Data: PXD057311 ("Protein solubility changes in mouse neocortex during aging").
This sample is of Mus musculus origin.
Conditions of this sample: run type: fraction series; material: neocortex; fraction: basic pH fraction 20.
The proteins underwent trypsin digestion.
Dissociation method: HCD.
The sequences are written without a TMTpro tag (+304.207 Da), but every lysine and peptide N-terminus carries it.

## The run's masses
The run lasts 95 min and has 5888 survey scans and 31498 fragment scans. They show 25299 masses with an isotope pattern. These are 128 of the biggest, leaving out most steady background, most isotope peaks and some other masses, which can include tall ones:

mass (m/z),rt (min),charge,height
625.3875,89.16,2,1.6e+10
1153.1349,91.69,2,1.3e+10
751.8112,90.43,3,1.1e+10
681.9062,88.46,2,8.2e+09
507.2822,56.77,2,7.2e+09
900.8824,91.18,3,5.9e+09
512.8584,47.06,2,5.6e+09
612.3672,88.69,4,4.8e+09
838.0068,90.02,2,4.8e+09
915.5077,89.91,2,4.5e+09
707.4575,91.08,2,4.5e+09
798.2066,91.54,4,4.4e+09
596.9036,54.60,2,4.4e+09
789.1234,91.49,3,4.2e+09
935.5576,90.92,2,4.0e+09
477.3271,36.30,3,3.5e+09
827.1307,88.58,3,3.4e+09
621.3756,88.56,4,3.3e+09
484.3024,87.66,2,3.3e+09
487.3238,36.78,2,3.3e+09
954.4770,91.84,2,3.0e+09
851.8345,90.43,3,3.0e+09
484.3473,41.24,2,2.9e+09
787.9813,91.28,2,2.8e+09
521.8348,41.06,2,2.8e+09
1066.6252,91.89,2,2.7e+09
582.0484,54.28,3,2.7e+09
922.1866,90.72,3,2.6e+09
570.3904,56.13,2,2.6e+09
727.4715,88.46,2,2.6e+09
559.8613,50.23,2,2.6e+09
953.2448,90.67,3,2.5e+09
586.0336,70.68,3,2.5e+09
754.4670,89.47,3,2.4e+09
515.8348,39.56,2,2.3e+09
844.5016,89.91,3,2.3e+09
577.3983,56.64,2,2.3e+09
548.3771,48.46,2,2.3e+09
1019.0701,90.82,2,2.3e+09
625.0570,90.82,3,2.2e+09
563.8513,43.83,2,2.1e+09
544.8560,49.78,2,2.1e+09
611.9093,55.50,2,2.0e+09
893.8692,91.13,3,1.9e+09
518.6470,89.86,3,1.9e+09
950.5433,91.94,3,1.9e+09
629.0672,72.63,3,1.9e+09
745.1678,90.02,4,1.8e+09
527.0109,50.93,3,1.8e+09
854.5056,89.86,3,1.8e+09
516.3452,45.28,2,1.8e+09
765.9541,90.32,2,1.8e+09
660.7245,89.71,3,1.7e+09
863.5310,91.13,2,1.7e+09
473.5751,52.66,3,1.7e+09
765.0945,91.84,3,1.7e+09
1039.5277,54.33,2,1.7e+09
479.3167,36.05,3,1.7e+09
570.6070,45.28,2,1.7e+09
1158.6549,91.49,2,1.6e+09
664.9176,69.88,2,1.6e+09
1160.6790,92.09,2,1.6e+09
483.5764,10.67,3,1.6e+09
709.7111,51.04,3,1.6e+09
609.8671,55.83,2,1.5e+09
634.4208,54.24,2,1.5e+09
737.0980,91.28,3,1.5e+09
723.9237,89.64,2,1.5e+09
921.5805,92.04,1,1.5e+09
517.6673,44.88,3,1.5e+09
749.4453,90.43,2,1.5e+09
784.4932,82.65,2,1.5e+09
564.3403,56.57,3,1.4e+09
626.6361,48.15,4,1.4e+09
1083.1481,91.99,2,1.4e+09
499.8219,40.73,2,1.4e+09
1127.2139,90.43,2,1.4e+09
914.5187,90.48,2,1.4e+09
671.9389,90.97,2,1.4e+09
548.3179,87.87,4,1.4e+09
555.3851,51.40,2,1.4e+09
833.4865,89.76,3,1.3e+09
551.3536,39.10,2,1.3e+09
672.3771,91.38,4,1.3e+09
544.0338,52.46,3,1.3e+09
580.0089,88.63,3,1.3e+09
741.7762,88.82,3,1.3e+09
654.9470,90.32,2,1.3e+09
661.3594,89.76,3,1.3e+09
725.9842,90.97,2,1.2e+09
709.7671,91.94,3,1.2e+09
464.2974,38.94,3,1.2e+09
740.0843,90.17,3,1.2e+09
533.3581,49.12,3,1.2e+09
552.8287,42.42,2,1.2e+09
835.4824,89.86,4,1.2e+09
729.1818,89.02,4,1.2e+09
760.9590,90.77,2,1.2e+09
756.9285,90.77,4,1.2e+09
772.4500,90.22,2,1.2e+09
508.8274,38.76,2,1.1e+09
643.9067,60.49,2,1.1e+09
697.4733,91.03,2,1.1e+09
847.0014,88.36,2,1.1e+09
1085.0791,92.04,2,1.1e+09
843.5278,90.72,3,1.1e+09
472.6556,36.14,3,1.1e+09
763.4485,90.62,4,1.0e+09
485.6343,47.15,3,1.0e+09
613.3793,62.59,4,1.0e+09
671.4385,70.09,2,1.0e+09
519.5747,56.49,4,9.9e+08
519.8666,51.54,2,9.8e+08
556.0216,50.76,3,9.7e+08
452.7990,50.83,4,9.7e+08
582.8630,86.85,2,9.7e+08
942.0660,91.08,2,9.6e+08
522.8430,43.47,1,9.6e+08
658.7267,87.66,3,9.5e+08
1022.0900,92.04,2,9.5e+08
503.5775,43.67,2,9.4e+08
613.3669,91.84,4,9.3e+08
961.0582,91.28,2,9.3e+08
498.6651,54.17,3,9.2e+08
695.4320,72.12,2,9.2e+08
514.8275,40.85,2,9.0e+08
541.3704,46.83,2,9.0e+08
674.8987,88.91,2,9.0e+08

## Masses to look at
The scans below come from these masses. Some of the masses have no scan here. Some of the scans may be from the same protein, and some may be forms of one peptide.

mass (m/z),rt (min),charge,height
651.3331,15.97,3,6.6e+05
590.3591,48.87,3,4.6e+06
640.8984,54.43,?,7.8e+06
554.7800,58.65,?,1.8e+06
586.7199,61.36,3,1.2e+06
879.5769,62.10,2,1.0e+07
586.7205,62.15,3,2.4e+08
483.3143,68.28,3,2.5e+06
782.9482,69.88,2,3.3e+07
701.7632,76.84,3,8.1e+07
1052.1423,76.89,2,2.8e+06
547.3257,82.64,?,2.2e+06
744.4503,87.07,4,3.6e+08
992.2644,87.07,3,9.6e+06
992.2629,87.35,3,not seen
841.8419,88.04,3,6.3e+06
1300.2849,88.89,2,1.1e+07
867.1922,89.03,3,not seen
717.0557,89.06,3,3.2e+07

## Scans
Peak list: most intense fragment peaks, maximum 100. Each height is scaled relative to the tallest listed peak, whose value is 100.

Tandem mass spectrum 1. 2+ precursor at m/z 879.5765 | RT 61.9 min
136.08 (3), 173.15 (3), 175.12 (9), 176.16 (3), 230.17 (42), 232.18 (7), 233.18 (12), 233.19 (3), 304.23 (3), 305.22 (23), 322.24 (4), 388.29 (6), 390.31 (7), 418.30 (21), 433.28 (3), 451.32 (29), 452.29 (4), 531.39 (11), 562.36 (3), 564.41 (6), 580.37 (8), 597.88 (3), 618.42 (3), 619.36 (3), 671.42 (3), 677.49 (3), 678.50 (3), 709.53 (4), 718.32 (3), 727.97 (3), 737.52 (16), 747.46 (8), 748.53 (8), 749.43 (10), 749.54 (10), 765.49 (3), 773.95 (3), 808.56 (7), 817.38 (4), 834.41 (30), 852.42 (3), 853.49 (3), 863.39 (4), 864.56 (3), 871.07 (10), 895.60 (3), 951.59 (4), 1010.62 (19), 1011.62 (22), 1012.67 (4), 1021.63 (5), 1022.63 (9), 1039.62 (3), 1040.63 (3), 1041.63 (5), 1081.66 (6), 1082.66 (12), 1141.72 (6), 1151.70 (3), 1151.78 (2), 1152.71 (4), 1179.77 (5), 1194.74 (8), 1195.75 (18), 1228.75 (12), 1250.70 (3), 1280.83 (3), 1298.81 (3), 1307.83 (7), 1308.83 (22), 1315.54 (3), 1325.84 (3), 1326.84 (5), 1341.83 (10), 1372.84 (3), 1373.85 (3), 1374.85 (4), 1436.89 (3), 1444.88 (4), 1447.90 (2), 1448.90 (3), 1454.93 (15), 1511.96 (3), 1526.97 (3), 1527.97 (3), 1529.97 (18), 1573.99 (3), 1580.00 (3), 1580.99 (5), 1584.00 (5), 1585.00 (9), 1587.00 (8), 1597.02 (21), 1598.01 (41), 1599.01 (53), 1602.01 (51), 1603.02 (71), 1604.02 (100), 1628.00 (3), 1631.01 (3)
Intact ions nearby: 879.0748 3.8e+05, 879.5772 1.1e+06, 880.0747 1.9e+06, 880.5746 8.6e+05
Assigned peaks:
mz,ion
451.32,y1
564.41,y2
677.49,y3
748.53,y4
1021.63,y7
737.52,b1
808.56,b2
895.60,b3
1010.62,b4
1081.66,b5
1194.74,b6
597.88,b6^2
1307.83,b7
709.53,a1
871.07,prec-NH3^2
305.22,tag ion
1011.62,b4 iso1
Peptide: KASDALLK
Estimated confidence: good, 90%

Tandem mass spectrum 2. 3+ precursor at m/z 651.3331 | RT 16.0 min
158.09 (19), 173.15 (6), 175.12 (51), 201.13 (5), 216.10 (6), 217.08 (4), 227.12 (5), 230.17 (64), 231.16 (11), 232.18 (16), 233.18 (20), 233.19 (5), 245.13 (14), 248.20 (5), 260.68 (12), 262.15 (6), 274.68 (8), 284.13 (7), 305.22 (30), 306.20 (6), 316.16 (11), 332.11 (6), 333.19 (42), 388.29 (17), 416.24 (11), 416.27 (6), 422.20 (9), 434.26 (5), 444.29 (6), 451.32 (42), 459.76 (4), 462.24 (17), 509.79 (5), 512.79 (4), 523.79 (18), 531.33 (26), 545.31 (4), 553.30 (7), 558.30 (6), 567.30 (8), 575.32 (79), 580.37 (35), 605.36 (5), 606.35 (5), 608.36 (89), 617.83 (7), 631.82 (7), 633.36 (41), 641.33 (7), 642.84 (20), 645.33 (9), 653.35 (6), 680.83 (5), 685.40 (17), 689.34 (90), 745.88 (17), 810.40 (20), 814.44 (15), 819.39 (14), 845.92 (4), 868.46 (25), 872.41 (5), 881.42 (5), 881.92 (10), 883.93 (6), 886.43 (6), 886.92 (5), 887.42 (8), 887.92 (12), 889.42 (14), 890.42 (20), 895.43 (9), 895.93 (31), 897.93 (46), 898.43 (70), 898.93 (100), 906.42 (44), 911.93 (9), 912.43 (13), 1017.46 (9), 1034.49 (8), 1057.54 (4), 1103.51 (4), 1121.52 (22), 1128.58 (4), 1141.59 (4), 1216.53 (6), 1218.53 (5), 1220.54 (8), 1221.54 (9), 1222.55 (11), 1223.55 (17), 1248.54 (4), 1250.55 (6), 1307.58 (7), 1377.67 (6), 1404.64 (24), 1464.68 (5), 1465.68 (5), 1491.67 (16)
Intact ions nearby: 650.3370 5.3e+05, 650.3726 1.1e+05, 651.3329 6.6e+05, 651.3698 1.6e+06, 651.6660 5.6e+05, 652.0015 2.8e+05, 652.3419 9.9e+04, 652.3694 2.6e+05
Assigned peaks:
mz,ion
175.12,y1
262.15,y2
333.19,y3
462.24,y4
575.32,y5
819.39,y7
906.42,y8
1034.49,y9
1121.52,y10
1250.55,y11
1307.58,y12
1404.64,y13
1491.67,y14
231.16,b1^2
274.68,b2^2
416.24,b5^2
459.76,b6^2
523.79,b7^2
567.30,b8^2
631.82,b9^2
1377.67,b10
689.34,b10^2
745.88,b11^2
810.40,b12^2
845.92,b13^2
158.09,y1-NH3
245.13,y2-NH3
316.16,y3-NH3
558.30,y5-NH3
1017.46,y9-NH3
1103.51,y10-H2O
531.33,b2-NH3
685.40,b4-NH3
814.44,b5-NH3
645.33,prec-H2O^3
216.10,int SQ
217.08,int ES
284.13,int PGE
332.11,int SED
305.22,tag ion
Peptide: RSPGESQSEDIEASR
Estimated confidence: firm, 99%

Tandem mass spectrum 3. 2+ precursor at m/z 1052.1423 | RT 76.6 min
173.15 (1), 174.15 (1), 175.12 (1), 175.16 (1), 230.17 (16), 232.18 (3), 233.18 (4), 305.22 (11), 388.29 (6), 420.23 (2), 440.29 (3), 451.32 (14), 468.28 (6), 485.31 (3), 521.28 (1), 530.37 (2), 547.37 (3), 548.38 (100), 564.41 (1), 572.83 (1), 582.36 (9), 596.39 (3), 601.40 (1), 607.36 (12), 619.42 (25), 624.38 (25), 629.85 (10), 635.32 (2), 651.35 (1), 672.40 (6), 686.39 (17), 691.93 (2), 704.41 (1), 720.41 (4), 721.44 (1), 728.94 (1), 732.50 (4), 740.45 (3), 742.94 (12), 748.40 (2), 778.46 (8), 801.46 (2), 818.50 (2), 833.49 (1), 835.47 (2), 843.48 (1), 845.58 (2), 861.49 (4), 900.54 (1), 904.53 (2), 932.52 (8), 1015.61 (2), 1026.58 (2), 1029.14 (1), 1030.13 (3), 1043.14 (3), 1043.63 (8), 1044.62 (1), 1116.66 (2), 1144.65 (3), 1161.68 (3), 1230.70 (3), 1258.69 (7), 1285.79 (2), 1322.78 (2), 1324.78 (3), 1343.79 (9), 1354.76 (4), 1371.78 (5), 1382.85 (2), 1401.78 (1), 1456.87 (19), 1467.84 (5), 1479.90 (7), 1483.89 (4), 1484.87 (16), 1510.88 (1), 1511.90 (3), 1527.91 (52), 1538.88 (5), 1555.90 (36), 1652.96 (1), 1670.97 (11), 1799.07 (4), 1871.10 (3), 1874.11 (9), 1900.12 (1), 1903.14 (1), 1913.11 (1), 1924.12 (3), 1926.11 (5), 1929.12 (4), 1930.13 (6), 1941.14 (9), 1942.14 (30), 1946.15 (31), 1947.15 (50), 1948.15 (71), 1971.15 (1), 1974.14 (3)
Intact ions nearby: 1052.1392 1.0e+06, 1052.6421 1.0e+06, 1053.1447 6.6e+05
Assigned peaks:
mz,ion
451.32,y1
548.38,y2
619.42,y3
732.50,y4
845.58,y5
1285.79,y9
1382.85,y10
691.93,y10^2
1479.90,y11
740.45,y11^2
818.50,y12^2
468.28,b1
624.38,b2
721.44,b3
1144.65,b7
572.83,b7^2
1258.69,b8
629.85,b8^2
1371.78,b9
686.39,b9^2
1484.87,b10
742.94,b10^2
1555.90,b11
778.46,b11^2
1652.96,b12
530.37,y2-H2O
601.40,y3-H2O
607.36,b2-NH3
704.41,b3-NH3
801.46,b4-NH3
1026.58,b6-NH3
1354.76,b9-NH3
1467.84,b10-NH3
1538.88,b11-NH3
440.29,a1
596.39,a2
1116.66,a7
1230.70,a8
1343.79,a9
1456.87,a10
1527.91,a11
1043.14,prec-H2O^2
1043.63,prec-NH3^2
420.23,int PPPQ
521.28,int PPPQT
635.32,int PPPQTN
651.35,int PPQTNL
305.22,tag ion
Peptide: YRPPPQTNLLAPK
Estimated confidence: firm, 99%

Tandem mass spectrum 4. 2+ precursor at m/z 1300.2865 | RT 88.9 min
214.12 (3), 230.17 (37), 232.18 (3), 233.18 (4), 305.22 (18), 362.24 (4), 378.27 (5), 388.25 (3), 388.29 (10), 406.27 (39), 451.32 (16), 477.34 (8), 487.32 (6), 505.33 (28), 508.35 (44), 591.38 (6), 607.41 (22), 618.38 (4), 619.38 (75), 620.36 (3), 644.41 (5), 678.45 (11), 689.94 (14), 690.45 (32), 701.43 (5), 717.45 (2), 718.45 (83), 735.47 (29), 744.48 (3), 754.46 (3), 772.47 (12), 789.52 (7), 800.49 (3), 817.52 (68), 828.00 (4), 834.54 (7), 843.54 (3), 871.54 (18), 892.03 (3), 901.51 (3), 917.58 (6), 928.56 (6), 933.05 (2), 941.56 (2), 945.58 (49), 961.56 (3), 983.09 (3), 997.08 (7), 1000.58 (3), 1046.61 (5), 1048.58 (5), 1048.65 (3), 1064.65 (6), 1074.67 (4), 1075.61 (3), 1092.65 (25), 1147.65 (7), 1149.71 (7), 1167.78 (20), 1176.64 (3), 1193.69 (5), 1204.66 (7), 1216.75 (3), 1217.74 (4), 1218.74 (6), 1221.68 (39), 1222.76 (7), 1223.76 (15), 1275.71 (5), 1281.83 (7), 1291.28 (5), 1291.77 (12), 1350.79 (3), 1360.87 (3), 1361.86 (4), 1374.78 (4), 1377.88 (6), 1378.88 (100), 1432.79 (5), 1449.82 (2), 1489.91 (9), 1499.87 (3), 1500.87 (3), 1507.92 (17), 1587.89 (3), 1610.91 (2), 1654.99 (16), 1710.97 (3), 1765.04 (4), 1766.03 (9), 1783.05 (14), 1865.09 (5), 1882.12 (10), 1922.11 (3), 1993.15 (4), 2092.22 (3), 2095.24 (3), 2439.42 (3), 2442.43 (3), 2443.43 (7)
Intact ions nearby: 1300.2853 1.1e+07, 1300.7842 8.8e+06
Assigned peaks:
mz,ion
451.32,y1
508.35,y2
607.41,y3
678.45,y4
735.47,y5
1167.78,y6
1281.83,y7
1378.88,y8
689.94,y8^2
1507.92,y9
754.46,y9^2
1654.99,y10
828.00,y10^2
1783.05,y11
892.03,y11^2
1882.12,y12
941.56,y12^2
2095.24,y14
406.27,b1
505.33,b2
619.38,b3
718.45,b4
817.52,b5
945.58,b6
1092.65,b7
1221.68,b8
1432.79,b10
1865.09,b11
933.05,b11^2
1922.11,b12
961.56,b12^2
1993.15,b13
997.08,b13^2
2092.22,b14
1046.61,b14^2
1361.86,y8-NH3
1489.91,y9-H2O
1765.04,y11-H2O
1766.03,y11-NH3
487.32,b2-H2O
800.49,b5-NH3
1075.61,b7-NH3
1204.66,b8-NH3
378.27,a1
477.34,a2
591.38,a3
690.45,a4
789.52,a5
917.58,a6
1064.65,a7
1193.69,a8
1291.28,prec-H2O^2
1291.77,prec-NH3^2
214.12,int VN
644.41,int PNK
701.43,int PNKG
772.47,int PNKGA
871.54,int PNKGAV
305.22,tag ion
Peptide: TVNVVQFEPNKGAVGK
Estimated confidence: firm, 99%

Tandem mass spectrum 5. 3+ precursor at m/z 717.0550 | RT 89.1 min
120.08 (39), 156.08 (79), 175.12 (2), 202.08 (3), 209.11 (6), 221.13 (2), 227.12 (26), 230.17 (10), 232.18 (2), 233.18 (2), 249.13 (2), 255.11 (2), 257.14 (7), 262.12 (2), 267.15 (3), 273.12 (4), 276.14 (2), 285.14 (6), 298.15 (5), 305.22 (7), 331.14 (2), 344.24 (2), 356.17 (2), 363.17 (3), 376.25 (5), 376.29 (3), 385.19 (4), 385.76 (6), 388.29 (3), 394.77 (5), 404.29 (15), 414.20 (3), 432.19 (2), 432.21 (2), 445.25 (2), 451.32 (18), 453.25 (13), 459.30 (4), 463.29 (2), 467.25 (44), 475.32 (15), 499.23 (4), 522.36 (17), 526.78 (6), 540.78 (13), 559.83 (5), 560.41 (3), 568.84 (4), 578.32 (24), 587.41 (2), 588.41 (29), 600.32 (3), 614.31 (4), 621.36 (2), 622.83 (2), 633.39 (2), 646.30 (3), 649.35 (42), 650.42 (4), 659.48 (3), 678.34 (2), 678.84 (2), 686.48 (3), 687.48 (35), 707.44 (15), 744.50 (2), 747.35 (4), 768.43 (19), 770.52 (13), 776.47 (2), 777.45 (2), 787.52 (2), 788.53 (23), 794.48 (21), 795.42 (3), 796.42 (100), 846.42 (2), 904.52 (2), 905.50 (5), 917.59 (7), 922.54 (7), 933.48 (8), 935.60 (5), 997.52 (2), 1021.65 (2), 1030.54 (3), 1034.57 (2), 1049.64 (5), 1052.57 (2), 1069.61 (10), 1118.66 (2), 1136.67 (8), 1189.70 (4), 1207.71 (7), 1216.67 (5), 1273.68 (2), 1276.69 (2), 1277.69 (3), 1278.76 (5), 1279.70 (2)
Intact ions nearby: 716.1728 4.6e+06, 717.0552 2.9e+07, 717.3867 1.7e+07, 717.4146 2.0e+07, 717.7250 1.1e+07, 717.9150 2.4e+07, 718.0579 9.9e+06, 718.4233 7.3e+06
Assigned peaks:
mz,ion
451.32,y1
522.36,y2
650.42,y3
707.44,y4
794.48,y5
922.54,y6
1069.61,y7
1216.67,y8
376.25,b1
463.29,b2
578.32,b3
649.35,b4
796.42,b5
933.48,b6
467.25,b6^2
540.78,b7^2
614.31,b8^2
678.34,b9^2
633.39,y3-NH3
776.47,y5-H2O
777.45,y5-NH3
904.52,y6-H2O
905.50,y6-NH3
621.36,a4
768.43,a5
255.11,int QSG-H2O
257.14,int FH-CO
273.12,int QSG
276.14,int FQ
285.14,int FH
356.17,int AFH
363.17,int FQS
432.21,int FHF
120.08,imm F
305.22,tag ion
678.84,b9^2 iso1
Peptide: ASDAFHFFQSGQAK
Estimated confidence: firm, 99%

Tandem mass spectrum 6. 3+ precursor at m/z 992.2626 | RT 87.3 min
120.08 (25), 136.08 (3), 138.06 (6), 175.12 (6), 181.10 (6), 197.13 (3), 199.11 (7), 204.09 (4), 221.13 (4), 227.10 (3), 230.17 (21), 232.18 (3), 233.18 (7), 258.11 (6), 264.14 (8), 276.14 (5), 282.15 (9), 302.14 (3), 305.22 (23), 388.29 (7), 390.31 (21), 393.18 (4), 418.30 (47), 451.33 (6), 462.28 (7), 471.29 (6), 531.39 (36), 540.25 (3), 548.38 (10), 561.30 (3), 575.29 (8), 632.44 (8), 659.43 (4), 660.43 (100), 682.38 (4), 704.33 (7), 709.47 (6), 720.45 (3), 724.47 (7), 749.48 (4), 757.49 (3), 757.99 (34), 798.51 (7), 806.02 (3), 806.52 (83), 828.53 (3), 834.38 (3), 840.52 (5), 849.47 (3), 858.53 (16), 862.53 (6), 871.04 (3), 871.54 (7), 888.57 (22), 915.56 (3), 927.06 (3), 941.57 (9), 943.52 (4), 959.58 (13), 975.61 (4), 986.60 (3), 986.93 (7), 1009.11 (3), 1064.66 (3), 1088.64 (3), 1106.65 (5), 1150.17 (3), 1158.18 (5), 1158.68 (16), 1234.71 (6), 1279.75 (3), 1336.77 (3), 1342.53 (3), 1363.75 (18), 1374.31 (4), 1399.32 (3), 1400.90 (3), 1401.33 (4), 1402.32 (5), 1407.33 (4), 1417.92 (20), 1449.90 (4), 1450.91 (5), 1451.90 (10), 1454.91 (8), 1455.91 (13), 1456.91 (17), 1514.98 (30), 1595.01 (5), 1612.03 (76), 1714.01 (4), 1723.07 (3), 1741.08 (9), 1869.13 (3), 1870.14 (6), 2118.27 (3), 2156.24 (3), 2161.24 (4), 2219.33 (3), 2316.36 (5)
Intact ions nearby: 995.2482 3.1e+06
Assigned peaks:
mz,ion
451.33,y1
548.38,y2
888.57,y5
1417.92,y7
709.47,y7^2
1514.98,y8
757.99,y8^2
1612.03,y9
806.52,y9^2
1741.08,y10
871.04,y10^2
1869.13,y11
1158.18,y15^2
418.30,b1
531.39,b2
660.43,b3
757.49,b4
858.53,b5
959.58,b6
1106.65,b7
1234.71,b8
1363.75,b9
871.54,y5-NH3
1400.90,y7-NH3
749.48,y8-NH3^2
1595.01,y9-NH3
1723.07,y10-H2O
862.53,y10-NH3^2
840.52,b5-H2O
941.57,b6-H2O
1088.64,b7-H2O
390.31,a1
632.44,a3
986.60,prec-NH3^3
181.10,int PT-H2O
199.11,int PT
227.10,int EP
258.11,int QE
276.14,int FQ
575.29,int PTTFQ
704.33,int PTTFQE
724.47,int PPPK
120.08,imm F
305.22,tag ion
986.93,prec-NH3^3 iso1
1870.14,y11 iso1
Peptide: ILEPTTFQEPPPKPSRPK
Estimated confidence: firm, 99%

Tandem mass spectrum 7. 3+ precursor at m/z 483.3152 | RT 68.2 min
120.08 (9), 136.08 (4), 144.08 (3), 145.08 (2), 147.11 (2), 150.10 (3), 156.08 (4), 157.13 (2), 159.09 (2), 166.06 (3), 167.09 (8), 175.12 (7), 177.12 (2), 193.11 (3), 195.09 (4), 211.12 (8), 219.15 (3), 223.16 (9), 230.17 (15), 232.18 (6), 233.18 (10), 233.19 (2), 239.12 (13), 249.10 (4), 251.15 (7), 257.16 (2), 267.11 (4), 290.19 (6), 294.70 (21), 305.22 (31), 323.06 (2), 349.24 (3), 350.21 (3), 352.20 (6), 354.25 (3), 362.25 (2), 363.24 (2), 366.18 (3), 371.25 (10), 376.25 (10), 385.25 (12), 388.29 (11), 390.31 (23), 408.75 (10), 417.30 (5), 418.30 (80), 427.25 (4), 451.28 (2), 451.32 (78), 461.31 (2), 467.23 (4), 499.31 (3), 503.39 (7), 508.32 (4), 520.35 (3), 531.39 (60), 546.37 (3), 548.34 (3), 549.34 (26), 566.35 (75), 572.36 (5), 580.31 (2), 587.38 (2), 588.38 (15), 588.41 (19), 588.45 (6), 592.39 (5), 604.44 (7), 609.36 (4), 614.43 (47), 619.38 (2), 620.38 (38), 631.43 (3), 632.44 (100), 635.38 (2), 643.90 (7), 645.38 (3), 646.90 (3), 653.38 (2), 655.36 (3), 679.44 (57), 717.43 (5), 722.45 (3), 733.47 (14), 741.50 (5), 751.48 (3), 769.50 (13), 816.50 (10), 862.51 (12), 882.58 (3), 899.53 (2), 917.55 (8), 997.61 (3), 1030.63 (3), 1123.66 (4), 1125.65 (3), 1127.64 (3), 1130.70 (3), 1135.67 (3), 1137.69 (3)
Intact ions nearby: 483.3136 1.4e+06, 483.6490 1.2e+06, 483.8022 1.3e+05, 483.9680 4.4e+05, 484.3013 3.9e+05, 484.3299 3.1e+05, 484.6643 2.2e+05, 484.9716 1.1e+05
Assigned peaks:
mz,ion
451.32,y1
566.35,y2
679.44,y3
816.50,y4
408.75,y4^2
917.55,y5
1030.63,y6
418.30,b1
531.39,b2
632.44,b3
769.50,b4
385.25,b4^2
882.58,b5
997.61,b6
499.31,b6^2
548.34,y2-H2O
899.53,y5-H2O
614.43,b3-H2O
751.48,b4-H2O
376.25,b4-H2O^2
390.31,a1
503.39,a2
604.44,a3
741.50,a4
211.12,int TH-CO
223.16,int HL-CO
239.12,int TH
251.15,int HL
352.20,int ITH
366.18,int HLD
467.23,int THLD
305.22,tag ion
Peptide: LITHLDK
Estimated confidence: firm, 99%
Likely interfering peptide: LMALEHK/3 at m/z 483.97, with b2 549.34, y2 588.38, b3 620.38, y3 717.43, b4 733.47, b5 862.51

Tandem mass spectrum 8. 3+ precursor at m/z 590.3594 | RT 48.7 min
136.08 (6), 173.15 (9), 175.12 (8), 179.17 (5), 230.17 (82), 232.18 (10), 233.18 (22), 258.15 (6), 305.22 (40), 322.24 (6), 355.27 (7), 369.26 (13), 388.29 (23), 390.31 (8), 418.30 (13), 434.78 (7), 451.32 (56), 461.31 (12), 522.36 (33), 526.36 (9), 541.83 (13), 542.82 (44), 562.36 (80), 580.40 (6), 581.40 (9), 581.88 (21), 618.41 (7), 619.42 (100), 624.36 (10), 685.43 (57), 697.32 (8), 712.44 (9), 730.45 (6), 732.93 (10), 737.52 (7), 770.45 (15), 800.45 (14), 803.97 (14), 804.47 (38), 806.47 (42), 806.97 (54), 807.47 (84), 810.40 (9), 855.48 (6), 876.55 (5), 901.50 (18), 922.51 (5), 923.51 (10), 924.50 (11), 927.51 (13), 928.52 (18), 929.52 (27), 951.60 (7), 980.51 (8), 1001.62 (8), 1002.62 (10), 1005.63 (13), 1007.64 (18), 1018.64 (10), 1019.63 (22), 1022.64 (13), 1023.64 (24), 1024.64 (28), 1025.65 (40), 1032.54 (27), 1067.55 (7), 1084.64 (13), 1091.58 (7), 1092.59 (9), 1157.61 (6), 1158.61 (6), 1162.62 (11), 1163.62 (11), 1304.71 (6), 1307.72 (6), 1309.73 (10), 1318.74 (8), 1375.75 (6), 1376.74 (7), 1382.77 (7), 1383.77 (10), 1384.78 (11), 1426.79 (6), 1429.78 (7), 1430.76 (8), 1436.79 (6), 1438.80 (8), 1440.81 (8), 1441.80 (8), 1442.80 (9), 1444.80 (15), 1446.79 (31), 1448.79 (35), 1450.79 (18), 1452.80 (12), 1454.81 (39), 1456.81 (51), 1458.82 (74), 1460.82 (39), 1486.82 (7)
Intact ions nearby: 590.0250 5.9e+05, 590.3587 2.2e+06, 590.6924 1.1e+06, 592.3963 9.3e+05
Assigned peaks:
mz,ion
451.32,y1
522.36,y2
685.43,y3
800.45,y4
901.50,y5
1032.54,y6
737.52,b1
369.26,b1^2
434.78,b2^2
1084.64,b4
542.82,b4^2
624.36,b5^2
1318.74,b6
951.60,b3-H2O
136.08,imm Y
305.22,tag ion
Peptide: KMTDYAK
Estimated confidence: firm, 99%

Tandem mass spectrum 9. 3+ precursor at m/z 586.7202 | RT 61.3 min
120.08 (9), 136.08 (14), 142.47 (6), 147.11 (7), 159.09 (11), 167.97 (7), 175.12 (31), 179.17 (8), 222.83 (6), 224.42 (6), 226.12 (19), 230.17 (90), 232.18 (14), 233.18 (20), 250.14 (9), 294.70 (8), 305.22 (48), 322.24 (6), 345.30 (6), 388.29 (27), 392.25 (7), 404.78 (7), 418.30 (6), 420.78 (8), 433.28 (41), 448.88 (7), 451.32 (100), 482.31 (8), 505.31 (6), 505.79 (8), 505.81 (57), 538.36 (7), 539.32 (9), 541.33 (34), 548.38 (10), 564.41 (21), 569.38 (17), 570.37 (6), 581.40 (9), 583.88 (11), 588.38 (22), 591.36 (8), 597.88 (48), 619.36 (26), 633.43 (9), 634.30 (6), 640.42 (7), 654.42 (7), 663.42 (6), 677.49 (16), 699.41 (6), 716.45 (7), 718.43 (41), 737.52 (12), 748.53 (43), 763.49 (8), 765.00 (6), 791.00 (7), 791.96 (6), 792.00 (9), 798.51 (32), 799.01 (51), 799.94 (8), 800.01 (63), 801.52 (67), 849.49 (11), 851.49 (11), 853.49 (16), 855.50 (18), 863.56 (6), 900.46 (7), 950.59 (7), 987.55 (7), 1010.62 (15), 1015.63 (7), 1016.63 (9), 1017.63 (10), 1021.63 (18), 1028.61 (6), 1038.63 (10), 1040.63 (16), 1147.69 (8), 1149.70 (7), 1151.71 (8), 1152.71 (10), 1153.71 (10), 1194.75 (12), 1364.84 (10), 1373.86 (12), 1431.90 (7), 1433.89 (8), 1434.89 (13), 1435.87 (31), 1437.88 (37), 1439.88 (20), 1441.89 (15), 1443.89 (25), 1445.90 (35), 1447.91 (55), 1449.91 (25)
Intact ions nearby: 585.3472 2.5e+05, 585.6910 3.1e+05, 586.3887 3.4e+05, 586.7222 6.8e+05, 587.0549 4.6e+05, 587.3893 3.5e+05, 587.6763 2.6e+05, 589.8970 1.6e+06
Same neutral mass as scan 1, at another charge. The peaks in common include scan 1's b4, b6, b6^2, y1, y2, y3, y4 and y7.
Assigned peaks:
mz,ion
451.32,y1
564.41,y2
677.49,y3
748.53,y4
863.56,y5
950.59,y6
1021.63,y7
737.52,b1
404.78,b2^2
1010.62,b4
505.81,b4^2
541.33,b5^2
1194.75,b6
597.88,b6^2
654.42,b7^2
305.22,tag ion
Peptide: KASDALLK
Estimated confidence: firm, 99%

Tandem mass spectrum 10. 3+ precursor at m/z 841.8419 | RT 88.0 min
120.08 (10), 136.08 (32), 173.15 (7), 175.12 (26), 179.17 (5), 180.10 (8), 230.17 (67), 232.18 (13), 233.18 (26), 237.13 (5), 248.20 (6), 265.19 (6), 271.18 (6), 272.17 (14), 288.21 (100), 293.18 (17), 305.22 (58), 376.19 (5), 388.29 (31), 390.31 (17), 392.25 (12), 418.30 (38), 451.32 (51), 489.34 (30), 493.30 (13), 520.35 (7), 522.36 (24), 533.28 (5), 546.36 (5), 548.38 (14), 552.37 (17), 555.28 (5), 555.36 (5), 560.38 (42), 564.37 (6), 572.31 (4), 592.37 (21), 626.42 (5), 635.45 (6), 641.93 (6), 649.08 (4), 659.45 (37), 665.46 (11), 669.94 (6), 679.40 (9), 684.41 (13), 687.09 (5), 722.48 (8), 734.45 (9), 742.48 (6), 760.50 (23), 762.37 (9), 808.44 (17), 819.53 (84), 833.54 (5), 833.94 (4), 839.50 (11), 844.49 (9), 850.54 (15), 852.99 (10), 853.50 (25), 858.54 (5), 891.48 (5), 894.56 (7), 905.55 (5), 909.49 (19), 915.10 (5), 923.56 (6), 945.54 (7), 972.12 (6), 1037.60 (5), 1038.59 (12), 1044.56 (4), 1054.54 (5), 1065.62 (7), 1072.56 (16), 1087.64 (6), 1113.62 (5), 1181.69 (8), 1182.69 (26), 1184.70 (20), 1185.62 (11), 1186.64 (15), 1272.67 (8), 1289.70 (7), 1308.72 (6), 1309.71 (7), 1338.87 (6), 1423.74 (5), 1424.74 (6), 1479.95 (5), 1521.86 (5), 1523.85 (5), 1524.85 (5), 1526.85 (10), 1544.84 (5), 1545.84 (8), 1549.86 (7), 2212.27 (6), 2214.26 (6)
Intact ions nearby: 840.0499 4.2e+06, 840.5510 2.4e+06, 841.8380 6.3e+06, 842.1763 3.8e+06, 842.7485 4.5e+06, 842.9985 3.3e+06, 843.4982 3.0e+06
Assigned peaks:
mz,ion
451.32,y1
522.36,y2
635.45,y3
722.48,y4
819.53,y5
626.42,y6^2
1338.87,y7
669.94,y7^2
858.54,y10^2
392.25,b1
493.30,b2
592.37,b3
679.40,b4
808.44,b5
909.49,b6
1072.56,b7
1272.67,b9
852.99,b10^2
891.48,b6-H2O
1054.54,b7-H2O
564.37,a3
1044.56,a7
136.08,imm Y
305.22,tag ion
Peptide: STVSETYLSKPSIAK
Estimated confidence: firm, 99%

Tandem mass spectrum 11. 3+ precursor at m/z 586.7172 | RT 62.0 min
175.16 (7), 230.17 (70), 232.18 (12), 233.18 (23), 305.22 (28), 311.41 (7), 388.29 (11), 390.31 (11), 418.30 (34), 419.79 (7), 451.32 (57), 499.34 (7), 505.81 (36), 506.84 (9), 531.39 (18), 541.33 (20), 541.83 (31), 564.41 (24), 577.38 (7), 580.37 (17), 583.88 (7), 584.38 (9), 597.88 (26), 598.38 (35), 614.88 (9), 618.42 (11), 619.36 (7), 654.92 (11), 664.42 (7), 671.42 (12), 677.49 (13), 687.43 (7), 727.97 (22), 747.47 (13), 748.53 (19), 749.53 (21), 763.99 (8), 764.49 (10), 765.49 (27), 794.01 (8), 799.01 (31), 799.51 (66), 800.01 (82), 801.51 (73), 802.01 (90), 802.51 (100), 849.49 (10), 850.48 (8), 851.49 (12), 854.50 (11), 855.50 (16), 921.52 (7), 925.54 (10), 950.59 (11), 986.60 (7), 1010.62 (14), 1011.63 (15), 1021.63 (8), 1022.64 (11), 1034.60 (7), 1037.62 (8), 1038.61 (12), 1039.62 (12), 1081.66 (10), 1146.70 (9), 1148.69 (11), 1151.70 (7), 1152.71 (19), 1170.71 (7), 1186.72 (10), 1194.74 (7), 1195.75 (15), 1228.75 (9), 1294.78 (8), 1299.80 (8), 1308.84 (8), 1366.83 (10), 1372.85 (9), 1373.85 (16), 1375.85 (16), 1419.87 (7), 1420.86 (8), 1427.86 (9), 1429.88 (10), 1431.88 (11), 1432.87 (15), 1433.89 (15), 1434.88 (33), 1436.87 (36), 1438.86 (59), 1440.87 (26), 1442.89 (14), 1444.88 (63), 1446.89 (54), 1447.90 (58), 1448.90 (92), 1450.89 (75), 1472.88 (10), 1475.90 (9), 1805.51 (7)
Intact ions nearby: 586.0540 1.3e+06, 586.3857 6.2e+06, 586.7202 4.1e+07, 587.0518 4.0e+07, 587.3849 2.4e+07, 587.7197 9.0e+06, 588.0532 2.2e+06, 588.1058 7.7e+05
The same neutral mass as scan 1, at another charge and at about the same time. Recurring here: scan 1's b5, b6, b6^2, y1, y2, y3, y4 and y7.
Assigned peaks:
mz,ion
451.32,y1
564.41,y2
677.49,y3
748.53,y4
950.59,y6
1021.63,y7
1010.62,b4
505.81,b4^2
1081.66,b5
541.33,b5^2
1194.74,b6
597.88,b6^2
305.22,tag ion
598.38,b6^2 iso1
1011.63,b4 iso1
Peptide: KASDALLK
Estimated confidence: good, 90%

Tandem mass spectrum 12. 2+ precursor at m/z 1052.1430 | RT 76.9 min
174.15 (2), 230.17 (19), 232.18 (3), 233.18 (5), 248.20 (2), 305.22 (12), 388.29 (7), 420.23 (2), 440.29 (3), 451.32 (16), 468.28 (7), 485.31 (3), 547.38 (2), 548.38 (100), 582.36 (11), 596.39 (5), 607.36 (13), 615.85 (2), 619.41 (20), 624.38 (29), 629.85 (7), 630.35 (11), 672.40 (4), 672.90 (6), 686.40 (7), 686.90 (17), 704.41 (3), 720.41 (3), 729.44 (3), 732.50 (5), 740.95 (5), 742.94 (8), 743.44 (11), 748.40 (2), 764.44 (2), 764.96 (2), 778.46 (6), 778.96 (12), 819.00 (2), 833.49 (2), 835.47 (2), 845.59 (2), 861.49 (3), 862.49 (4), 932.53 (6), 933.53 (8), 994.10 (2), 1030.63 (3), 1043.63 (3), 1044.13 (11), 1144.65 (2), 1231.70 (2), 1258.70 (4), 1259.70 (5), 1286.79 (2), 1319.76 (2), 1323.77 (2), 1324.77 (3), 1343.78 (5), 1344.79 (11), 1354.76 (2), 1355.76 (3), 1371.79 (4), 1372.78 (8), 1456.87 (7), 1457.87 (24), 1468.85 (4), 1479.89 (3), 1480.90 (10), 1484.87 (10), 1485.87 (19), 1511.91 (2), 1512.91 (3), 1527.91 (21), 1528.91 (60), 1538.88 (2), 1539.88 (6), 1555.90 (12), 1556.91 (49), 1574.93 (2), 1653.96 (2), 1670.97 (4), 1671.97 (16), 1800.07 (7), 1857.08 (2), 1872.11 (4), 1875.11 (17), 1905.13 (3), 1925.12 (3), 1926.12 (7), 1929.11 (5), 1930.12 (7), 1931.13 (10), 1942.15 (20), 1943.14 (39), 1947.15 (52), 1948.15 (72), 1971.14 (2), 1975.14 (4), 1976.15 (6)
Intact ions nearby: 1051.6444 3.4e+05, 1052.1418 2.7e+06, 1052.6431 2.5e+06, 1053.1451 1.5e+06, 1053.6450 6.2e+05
The same precursor as scan 3 and at about the same time. The peaks in common include scan 3's b11, b11^2, y1, y2, y3, y4, y5 and y11.
Assigned peaks:
mz,ion
451.32,y1
548.38,y2
619.41,y3
732.50,y4
845.59,y5
1479.89,y11
468.28,b1
624.38,b2
1144.65,b7
1258.70,b8
629.85,b8^2
1371.79,b9
686.40,b9^2
1484.87,b10
742.94,b10^2
1555.90,b11
778.46,b11^2
607.36,b2-NH3
704.41,b3-NH3
1354.76,b9-NH3
1538.88,b11-NH3
440.29,a1
596.39,a2
1343.78,a9
1456.87,a10
1527.91,a11
1043.63,prec-NH3^2
420.23,int PPPQ
305.22,tag ion
743.44,b10^2 iso1
1259.70,b8 iso1
1355.76,b9-NH3 iso1
Peptide: YRPPPQTNLLAPK
Estimated confidence: firm, 99%

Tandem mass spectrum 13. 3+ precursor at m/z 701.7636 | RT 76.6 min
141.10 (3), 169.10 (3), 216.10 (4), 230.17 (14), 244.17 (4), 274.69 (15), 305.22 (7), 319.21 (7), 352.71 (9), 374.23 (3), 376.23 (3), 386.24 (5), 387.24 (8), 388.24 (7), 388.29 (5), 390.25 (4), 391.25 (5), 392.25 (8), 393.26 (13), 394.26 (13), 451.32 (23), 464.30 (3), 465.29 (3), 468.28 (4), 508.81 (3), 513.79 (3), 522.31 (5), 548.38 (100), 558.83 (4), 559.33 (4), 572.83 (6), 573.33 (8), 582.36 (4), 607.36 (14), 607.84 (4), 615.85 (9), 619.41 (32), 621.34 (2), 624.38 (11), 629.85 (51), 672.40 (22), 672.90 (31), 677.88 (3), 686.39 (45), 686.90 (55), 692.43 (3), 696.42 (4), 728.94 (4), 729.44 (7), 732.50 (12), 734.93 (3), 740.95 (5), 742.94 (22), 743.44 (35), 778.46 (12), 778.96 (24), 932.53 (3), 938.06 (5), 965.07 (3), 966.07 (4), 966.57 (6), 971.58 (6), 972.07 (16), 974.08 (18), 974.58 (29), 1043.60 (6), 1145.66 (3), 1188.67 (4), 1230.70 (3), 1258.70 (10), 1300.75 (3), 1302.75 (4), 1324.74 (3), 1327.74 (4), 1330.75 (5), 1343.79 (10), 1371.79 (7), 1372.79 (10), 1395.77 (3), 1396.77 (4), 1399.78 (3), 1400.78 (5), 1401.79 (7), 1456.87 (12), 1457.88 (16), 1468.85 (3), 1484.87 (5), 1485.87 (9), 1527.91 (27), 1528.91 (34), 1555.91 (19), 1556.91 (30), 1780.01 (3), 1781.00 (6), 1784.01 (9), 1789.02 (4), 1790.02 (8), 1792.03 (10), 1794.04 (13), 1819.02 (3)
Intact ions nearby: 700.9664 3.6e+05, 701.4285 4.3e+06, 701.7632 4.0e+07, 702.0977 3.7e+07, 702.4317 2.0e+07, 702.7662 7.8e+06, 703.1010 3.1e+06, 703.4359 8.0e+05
The same neutral mass as scan 3, in a different charge state and at about the same time. Shared peaks include scan 3's b10, b10^2, b11, b11^2, y1, y2, y3 and y4.
Assigned peaks:
mz,ion
451.32,y1
548.38,y2
274.69,y2^2
619.41,y3
732.50,y4
468.28,b1
624.38,b2
1043.60,b6
522.31,b6^2
572.83,b7^2
1258.70,b8
629.85,b8^2
1371.79,b9
686.39,b9^2
1484.87,b10
742.94,b10^2
1555.91,b11
778.46,b11^2
607.36,b2-NH3
352.71,b3-NH3^2
513.79,b6-NH3^2
621.34,b8-NH3^2
677.88,b9-NH3^2
1230.70,a8
1343.79,a9
1456.87,a10
1527.91,a11
305.22,tag ion
573.33,b7^2 iso1
686.90,b9^2 iso1
743.44,b10^2 iso1
1372.79,b9 iso1
1457.88,a10 iso1
1485.87,b10 iso1
1528.91,a11 iso1
1556.91,b11 iso1
Peptide: YRPPPQTNLLAPK
Estimated confidence: firm, 99%

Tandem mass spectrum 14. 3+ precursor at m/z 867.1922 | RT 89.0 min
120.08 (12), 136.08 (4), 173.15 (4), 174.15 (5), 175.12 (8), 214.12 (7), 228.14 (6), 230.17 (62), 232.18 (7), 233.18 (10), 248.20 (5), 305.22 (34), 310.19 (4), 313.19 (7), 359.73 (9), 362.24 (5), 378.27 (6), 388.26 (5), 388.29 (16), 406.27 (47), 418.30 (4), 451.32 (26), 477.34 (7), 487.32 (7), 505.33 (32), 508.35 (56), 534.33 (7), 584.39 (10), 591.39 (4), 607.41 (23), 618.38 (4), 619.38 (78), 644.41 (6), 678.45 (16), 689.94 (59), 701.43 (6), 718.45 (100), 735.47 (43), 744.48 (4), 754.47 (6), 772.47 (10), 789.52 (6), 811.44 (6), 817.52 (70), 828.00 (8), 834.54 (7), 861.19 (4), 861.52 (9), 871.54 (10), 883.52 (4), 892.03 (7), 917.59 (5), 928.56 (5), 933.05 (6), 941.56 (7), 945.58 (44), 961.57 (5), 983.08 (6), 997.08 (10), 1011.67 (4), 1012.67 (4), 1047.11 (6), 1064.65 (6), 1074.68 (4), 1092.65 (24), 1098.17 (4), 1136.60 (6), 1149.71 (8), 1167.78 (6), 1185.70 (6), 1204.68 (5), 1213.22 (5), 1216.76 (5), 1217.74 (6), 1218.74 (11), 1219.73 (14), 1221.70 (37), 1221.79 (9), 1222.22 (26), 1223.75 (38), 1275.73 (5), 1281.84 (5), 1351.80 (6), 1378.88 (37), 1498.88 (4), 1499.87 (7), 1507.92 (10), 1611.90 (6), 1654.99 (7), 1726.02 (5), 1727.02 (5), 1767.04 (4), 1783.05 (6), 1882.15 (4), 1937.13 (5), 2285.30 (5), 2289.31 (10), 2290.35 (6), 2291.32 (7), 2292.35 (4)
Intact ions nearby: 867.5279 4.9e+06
The same neutral mass as scan 4, at another charge and at about the same time. Shared peaks include scan 4's y8^2, y9, y9^2, y10, y10^2, y11, y11^2 and y12^2.
Assigned peaks:
mz,ion
451.32,y1
508.35,y2
607.41,y3
678.45,y4
735.47,y5
1167.78,y6
584.39,y6^2
1378.88,y8
689.94,y8^2
1507.92,y9
754.47,y9^2
1654.99,y10
828.00,y10^2
1783.05,y11
892.03,y11^2
941.56,y12^2
406.27,b1
505.33,b2
619.38,b3
718.45,b4
817.52,b5
945.58,b6
1092.65,b7
933.05,b11^2
961.57,b12^2
997.08,b13^2
359.73,y5-NH3^2
883.52,y11-NH3^2
487.32,b2-H2O
378.27,a1
477.34,a2
591.39,a3
789.52,a5
1064.65,a7
861.19,prec-H2O^3
861.52,prec-NH3^3
214.12,int VN
228.14,int VQ
313.19,int VNV
644.41,int PNK
701.43,int PNKG
772.47,int PNKGA
871.54,int PNKGAV
120.08,imm F
305.22,tag ion
Peptide: TVNVVQFEPNKGAVGK
Estimated confidence: firm, 99%

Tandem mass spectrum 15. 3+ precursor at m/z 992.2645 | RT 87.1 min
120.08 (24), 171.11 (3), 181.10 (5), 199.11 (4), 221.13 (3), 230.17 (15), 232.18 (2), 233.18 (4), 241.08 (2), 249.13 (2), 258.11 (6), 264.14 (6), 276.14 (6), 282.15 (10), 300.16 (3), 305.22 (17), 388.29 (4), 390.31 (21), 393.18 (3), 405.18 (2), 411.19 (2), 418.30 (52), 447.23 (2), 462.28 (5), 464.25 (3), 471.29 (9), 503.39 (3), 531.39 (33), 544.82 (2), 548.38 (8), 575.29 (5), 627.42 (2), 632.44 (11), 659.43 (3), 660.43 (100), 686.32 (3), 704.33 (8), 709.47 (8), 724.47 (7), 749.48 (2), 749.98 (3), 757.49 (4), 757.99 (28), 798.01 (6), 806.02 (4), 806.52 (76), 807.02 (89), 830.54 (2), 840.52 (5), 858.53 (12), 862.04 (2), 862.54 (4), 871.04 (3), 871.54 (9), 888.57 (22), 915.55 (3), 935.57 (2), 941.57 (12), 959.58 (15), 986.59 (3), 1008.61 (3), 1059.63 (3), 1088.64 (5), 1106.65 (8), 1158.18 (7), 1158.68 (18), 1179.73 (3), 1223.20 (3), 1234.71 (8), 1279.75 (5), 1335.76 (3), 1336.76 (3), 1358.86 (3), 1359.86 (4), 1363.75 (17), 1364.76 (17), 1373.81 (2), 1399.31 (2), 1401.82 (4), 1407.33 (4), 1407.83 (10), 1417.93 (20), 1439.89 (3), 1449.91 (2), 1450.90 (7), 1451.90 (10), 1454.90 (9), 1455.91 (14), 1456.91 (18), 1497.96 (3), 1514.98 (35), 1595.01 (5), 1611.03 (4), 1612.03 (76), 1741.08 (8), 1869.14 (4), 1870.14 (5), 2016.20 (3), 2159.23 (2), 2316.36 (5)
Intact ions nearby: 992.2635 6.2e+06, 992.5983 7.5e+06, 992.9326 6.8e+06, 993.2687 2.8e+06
The same precursor as scan 6 and at about the same time. Shared peaks include scan 6's y8, y8^2, y9, y9^2, y10, y10^2, y11 and y15^2.
Assigned peaks:
mz,ion
548.38,y2
888.57,y5
1417.93,y7
709.47,y7^2
1514.98,y8
757.99,y8^2
1612.03,y9
806.52,y9^2
1741.08,y10
871.04,y10^2
1869.14,y11
2016.20,y12
1008.61,y12^2
1158.18,y15^2
418.30,b1
531.39,b2
660.43,b3
757.49,b4
858.53,b5
959.58,b6
1106.65,b7
1234.71,b8
1363.75,b9
871.54,y5-NH3
1497.96,y8-NH3
749.48,y8-NH3^2
1595.01,y9-NH3
798.01,y9-NH3^2
862.04,y10-H2O^2
840.52,b5-H2O
941.57,b6-H2O
1088.64,b7-H2O
390.31,a1
503.39,a2
632.44,a3
830.54,a5
1335.76,a9
986.59,prec-NH3^3
171.11,int PT-CO
181.10,int PT-H2O
199.11,int PT
221.13,int TF-CO
249.13,int TF
258.11,int QE
276.14,int FQ
282.15,int PTT-H2O
300.16,int PTT
405.18,int FQE
447.23,int PTTF
575.29,int PTTFQ
627.42,int PPK
704.33,int PTTFQE
724.47,int PPPK
120.08,imm F
305.22,tag ion
749.98,y8-NH3^2 iso1
807.02,y9^2 iso1
862.54,y10-H2O^2 iso1
1158.68,y15^2 iso1
1336.76,a9 iso1
1364.76,b9 iso1
1870.14,y11 iso1
Peptide: ILEPTTFQEPPPKPSRPK
Estimated confidence: firm, 99%

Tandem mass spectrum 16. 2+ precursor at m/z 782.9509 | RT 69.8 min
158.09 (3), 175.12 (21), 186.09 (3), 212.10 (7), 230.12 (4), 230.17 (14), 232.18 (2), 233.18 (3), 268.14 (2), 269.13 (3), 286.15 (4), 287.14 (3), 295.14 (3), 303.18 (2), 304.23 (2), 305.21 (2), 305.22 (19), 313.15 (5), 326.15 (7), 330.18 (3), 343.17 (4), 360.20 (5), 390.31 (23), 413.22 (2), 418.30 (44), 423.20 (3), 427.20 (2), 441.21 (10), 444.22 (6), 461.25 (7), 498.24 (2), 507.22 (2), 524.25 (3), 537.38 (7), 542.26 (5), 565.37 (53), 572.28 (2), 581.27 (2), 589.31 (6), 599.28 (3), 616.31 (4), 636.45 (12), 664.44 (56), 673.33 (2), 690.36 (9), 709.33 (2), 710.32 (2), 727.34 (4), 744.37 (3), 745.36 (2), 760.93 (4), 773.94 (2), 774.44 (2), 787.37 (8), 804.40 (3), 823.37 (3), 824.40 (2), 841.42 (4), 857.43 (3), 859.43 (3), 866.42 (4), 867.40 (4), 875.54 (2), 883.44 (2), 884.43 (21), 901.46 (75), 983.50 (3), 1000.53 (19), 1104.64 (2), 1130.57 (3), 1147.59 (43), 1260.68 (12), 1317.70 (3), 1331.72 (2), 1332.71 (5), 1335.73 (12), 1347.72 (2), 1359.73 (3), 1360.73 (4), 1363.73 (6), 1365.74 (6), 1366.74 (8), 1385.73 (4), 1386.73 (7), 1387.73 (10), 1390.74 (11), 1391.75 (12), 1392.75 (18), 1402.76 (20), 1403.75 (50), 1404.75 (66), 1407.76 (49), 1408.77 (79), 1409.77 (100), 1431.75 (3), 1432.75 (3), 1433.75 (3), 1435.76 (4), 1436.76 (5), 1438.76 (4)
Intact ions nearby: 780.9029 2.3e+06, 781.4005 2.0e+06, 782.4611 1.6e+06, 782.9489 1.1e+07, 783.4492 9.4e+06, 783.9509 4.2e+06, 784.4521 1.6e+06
Assigned peaks:
mz,ion
175.12,y1
303.18,y2
360.20,y3
461.25,y4
589.31,y5
690.36,y6
804.40,y7
901.46,y8
1000.53,y9
1147.59,y10
418.30,b1
565.37,b2
664.44,b3
875.54,b5
1104.64,b7
158.09,y1-NH3
286.15,y2-NH3
343.17,y3-NH3
444.22,y4-NH3
572.28,y5-NH3
673.33,y6-NH3
787.37,y7-NH3
883.44,y8-H2O
884.43,y8-NH3
983.50,y9-NH3
1130.57,y10-NH3
390.31,a1
537.38,a2
636.45,a3
773.94,prec-H2O^2
774.44,prec-NH3^2
186.09,int GQ
212.10,int PN
230.12,int TQ
269.13,int QTG-H2O
287.14,int QTG
295.14,int PNT-H2O
313.15,int PNT
441.21,int PNTQ
542.26,int PNTQT
599.28,int PNTQTG
305.22,tag ion
Peptide: LFVPNTQTGQR
Estimated confidence: firm, 99%

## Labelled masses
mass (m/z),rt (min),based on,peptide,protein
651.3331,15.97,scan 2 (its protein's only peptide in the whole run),RSPGESQSEDIEASR,Ube3a (rests on one peptide)
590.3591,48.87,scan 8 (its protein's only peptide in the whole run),KMTDYAK,Psmd8 (rests on one peptide)
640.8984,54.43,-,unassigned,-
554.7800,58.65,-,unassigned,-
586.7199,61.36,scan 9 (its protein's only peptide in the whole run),KASDALLK,Bcap29 (rests on one peptide)
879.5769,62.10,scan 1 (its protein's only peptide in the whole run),KASDALLK,Bcap29 (rests on one peptide)
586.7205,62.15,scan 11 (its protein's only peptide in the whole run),KASDALLK,Bcap29 (rests on one peptide)
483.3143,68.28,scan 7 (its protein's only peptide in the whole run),LITHLDK,Top1mt (rests on one peptide)
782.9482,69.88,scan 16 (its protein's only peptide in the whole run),LFVPNTQTGQR,Ocrl (rests on one peptide)
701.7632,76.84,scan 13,YRPPPQTNLLAPK,Ptk2b
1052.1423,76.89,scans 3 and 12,YRPPPQTNLLAPK,Ptk2b
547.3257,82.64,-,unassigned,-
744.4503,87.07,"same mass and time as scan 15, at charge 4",ILEPTTFQEPPPKPSRPK,Ptk2b
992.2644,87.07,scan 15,ILEPTTFQEPPPKPSRPK,Ptk2b
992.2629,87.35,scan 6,ILEPTTFQEPPPKPSRPK,Ptk2b
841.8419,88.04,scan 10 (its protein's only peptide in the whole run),STVSETYLSKPSIAK,Srgap1 (rests on one peptide)
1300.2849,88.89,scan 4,TVNVVQFEPNKGAVGK,Gars1
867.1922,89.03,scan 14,TVNVVQFEPNKGAVGK,Gars1
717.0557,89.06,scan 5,ASDAFHFFQSGQAK,Cluh

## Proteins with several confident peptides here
- Scans 3, 6, 12, 13 and 15: 2 peptides of Protein-tyrosine kinase 2-beta (Ptk2b, Q9QVP9). These scans cover residues 704-734 of its 1009 residues.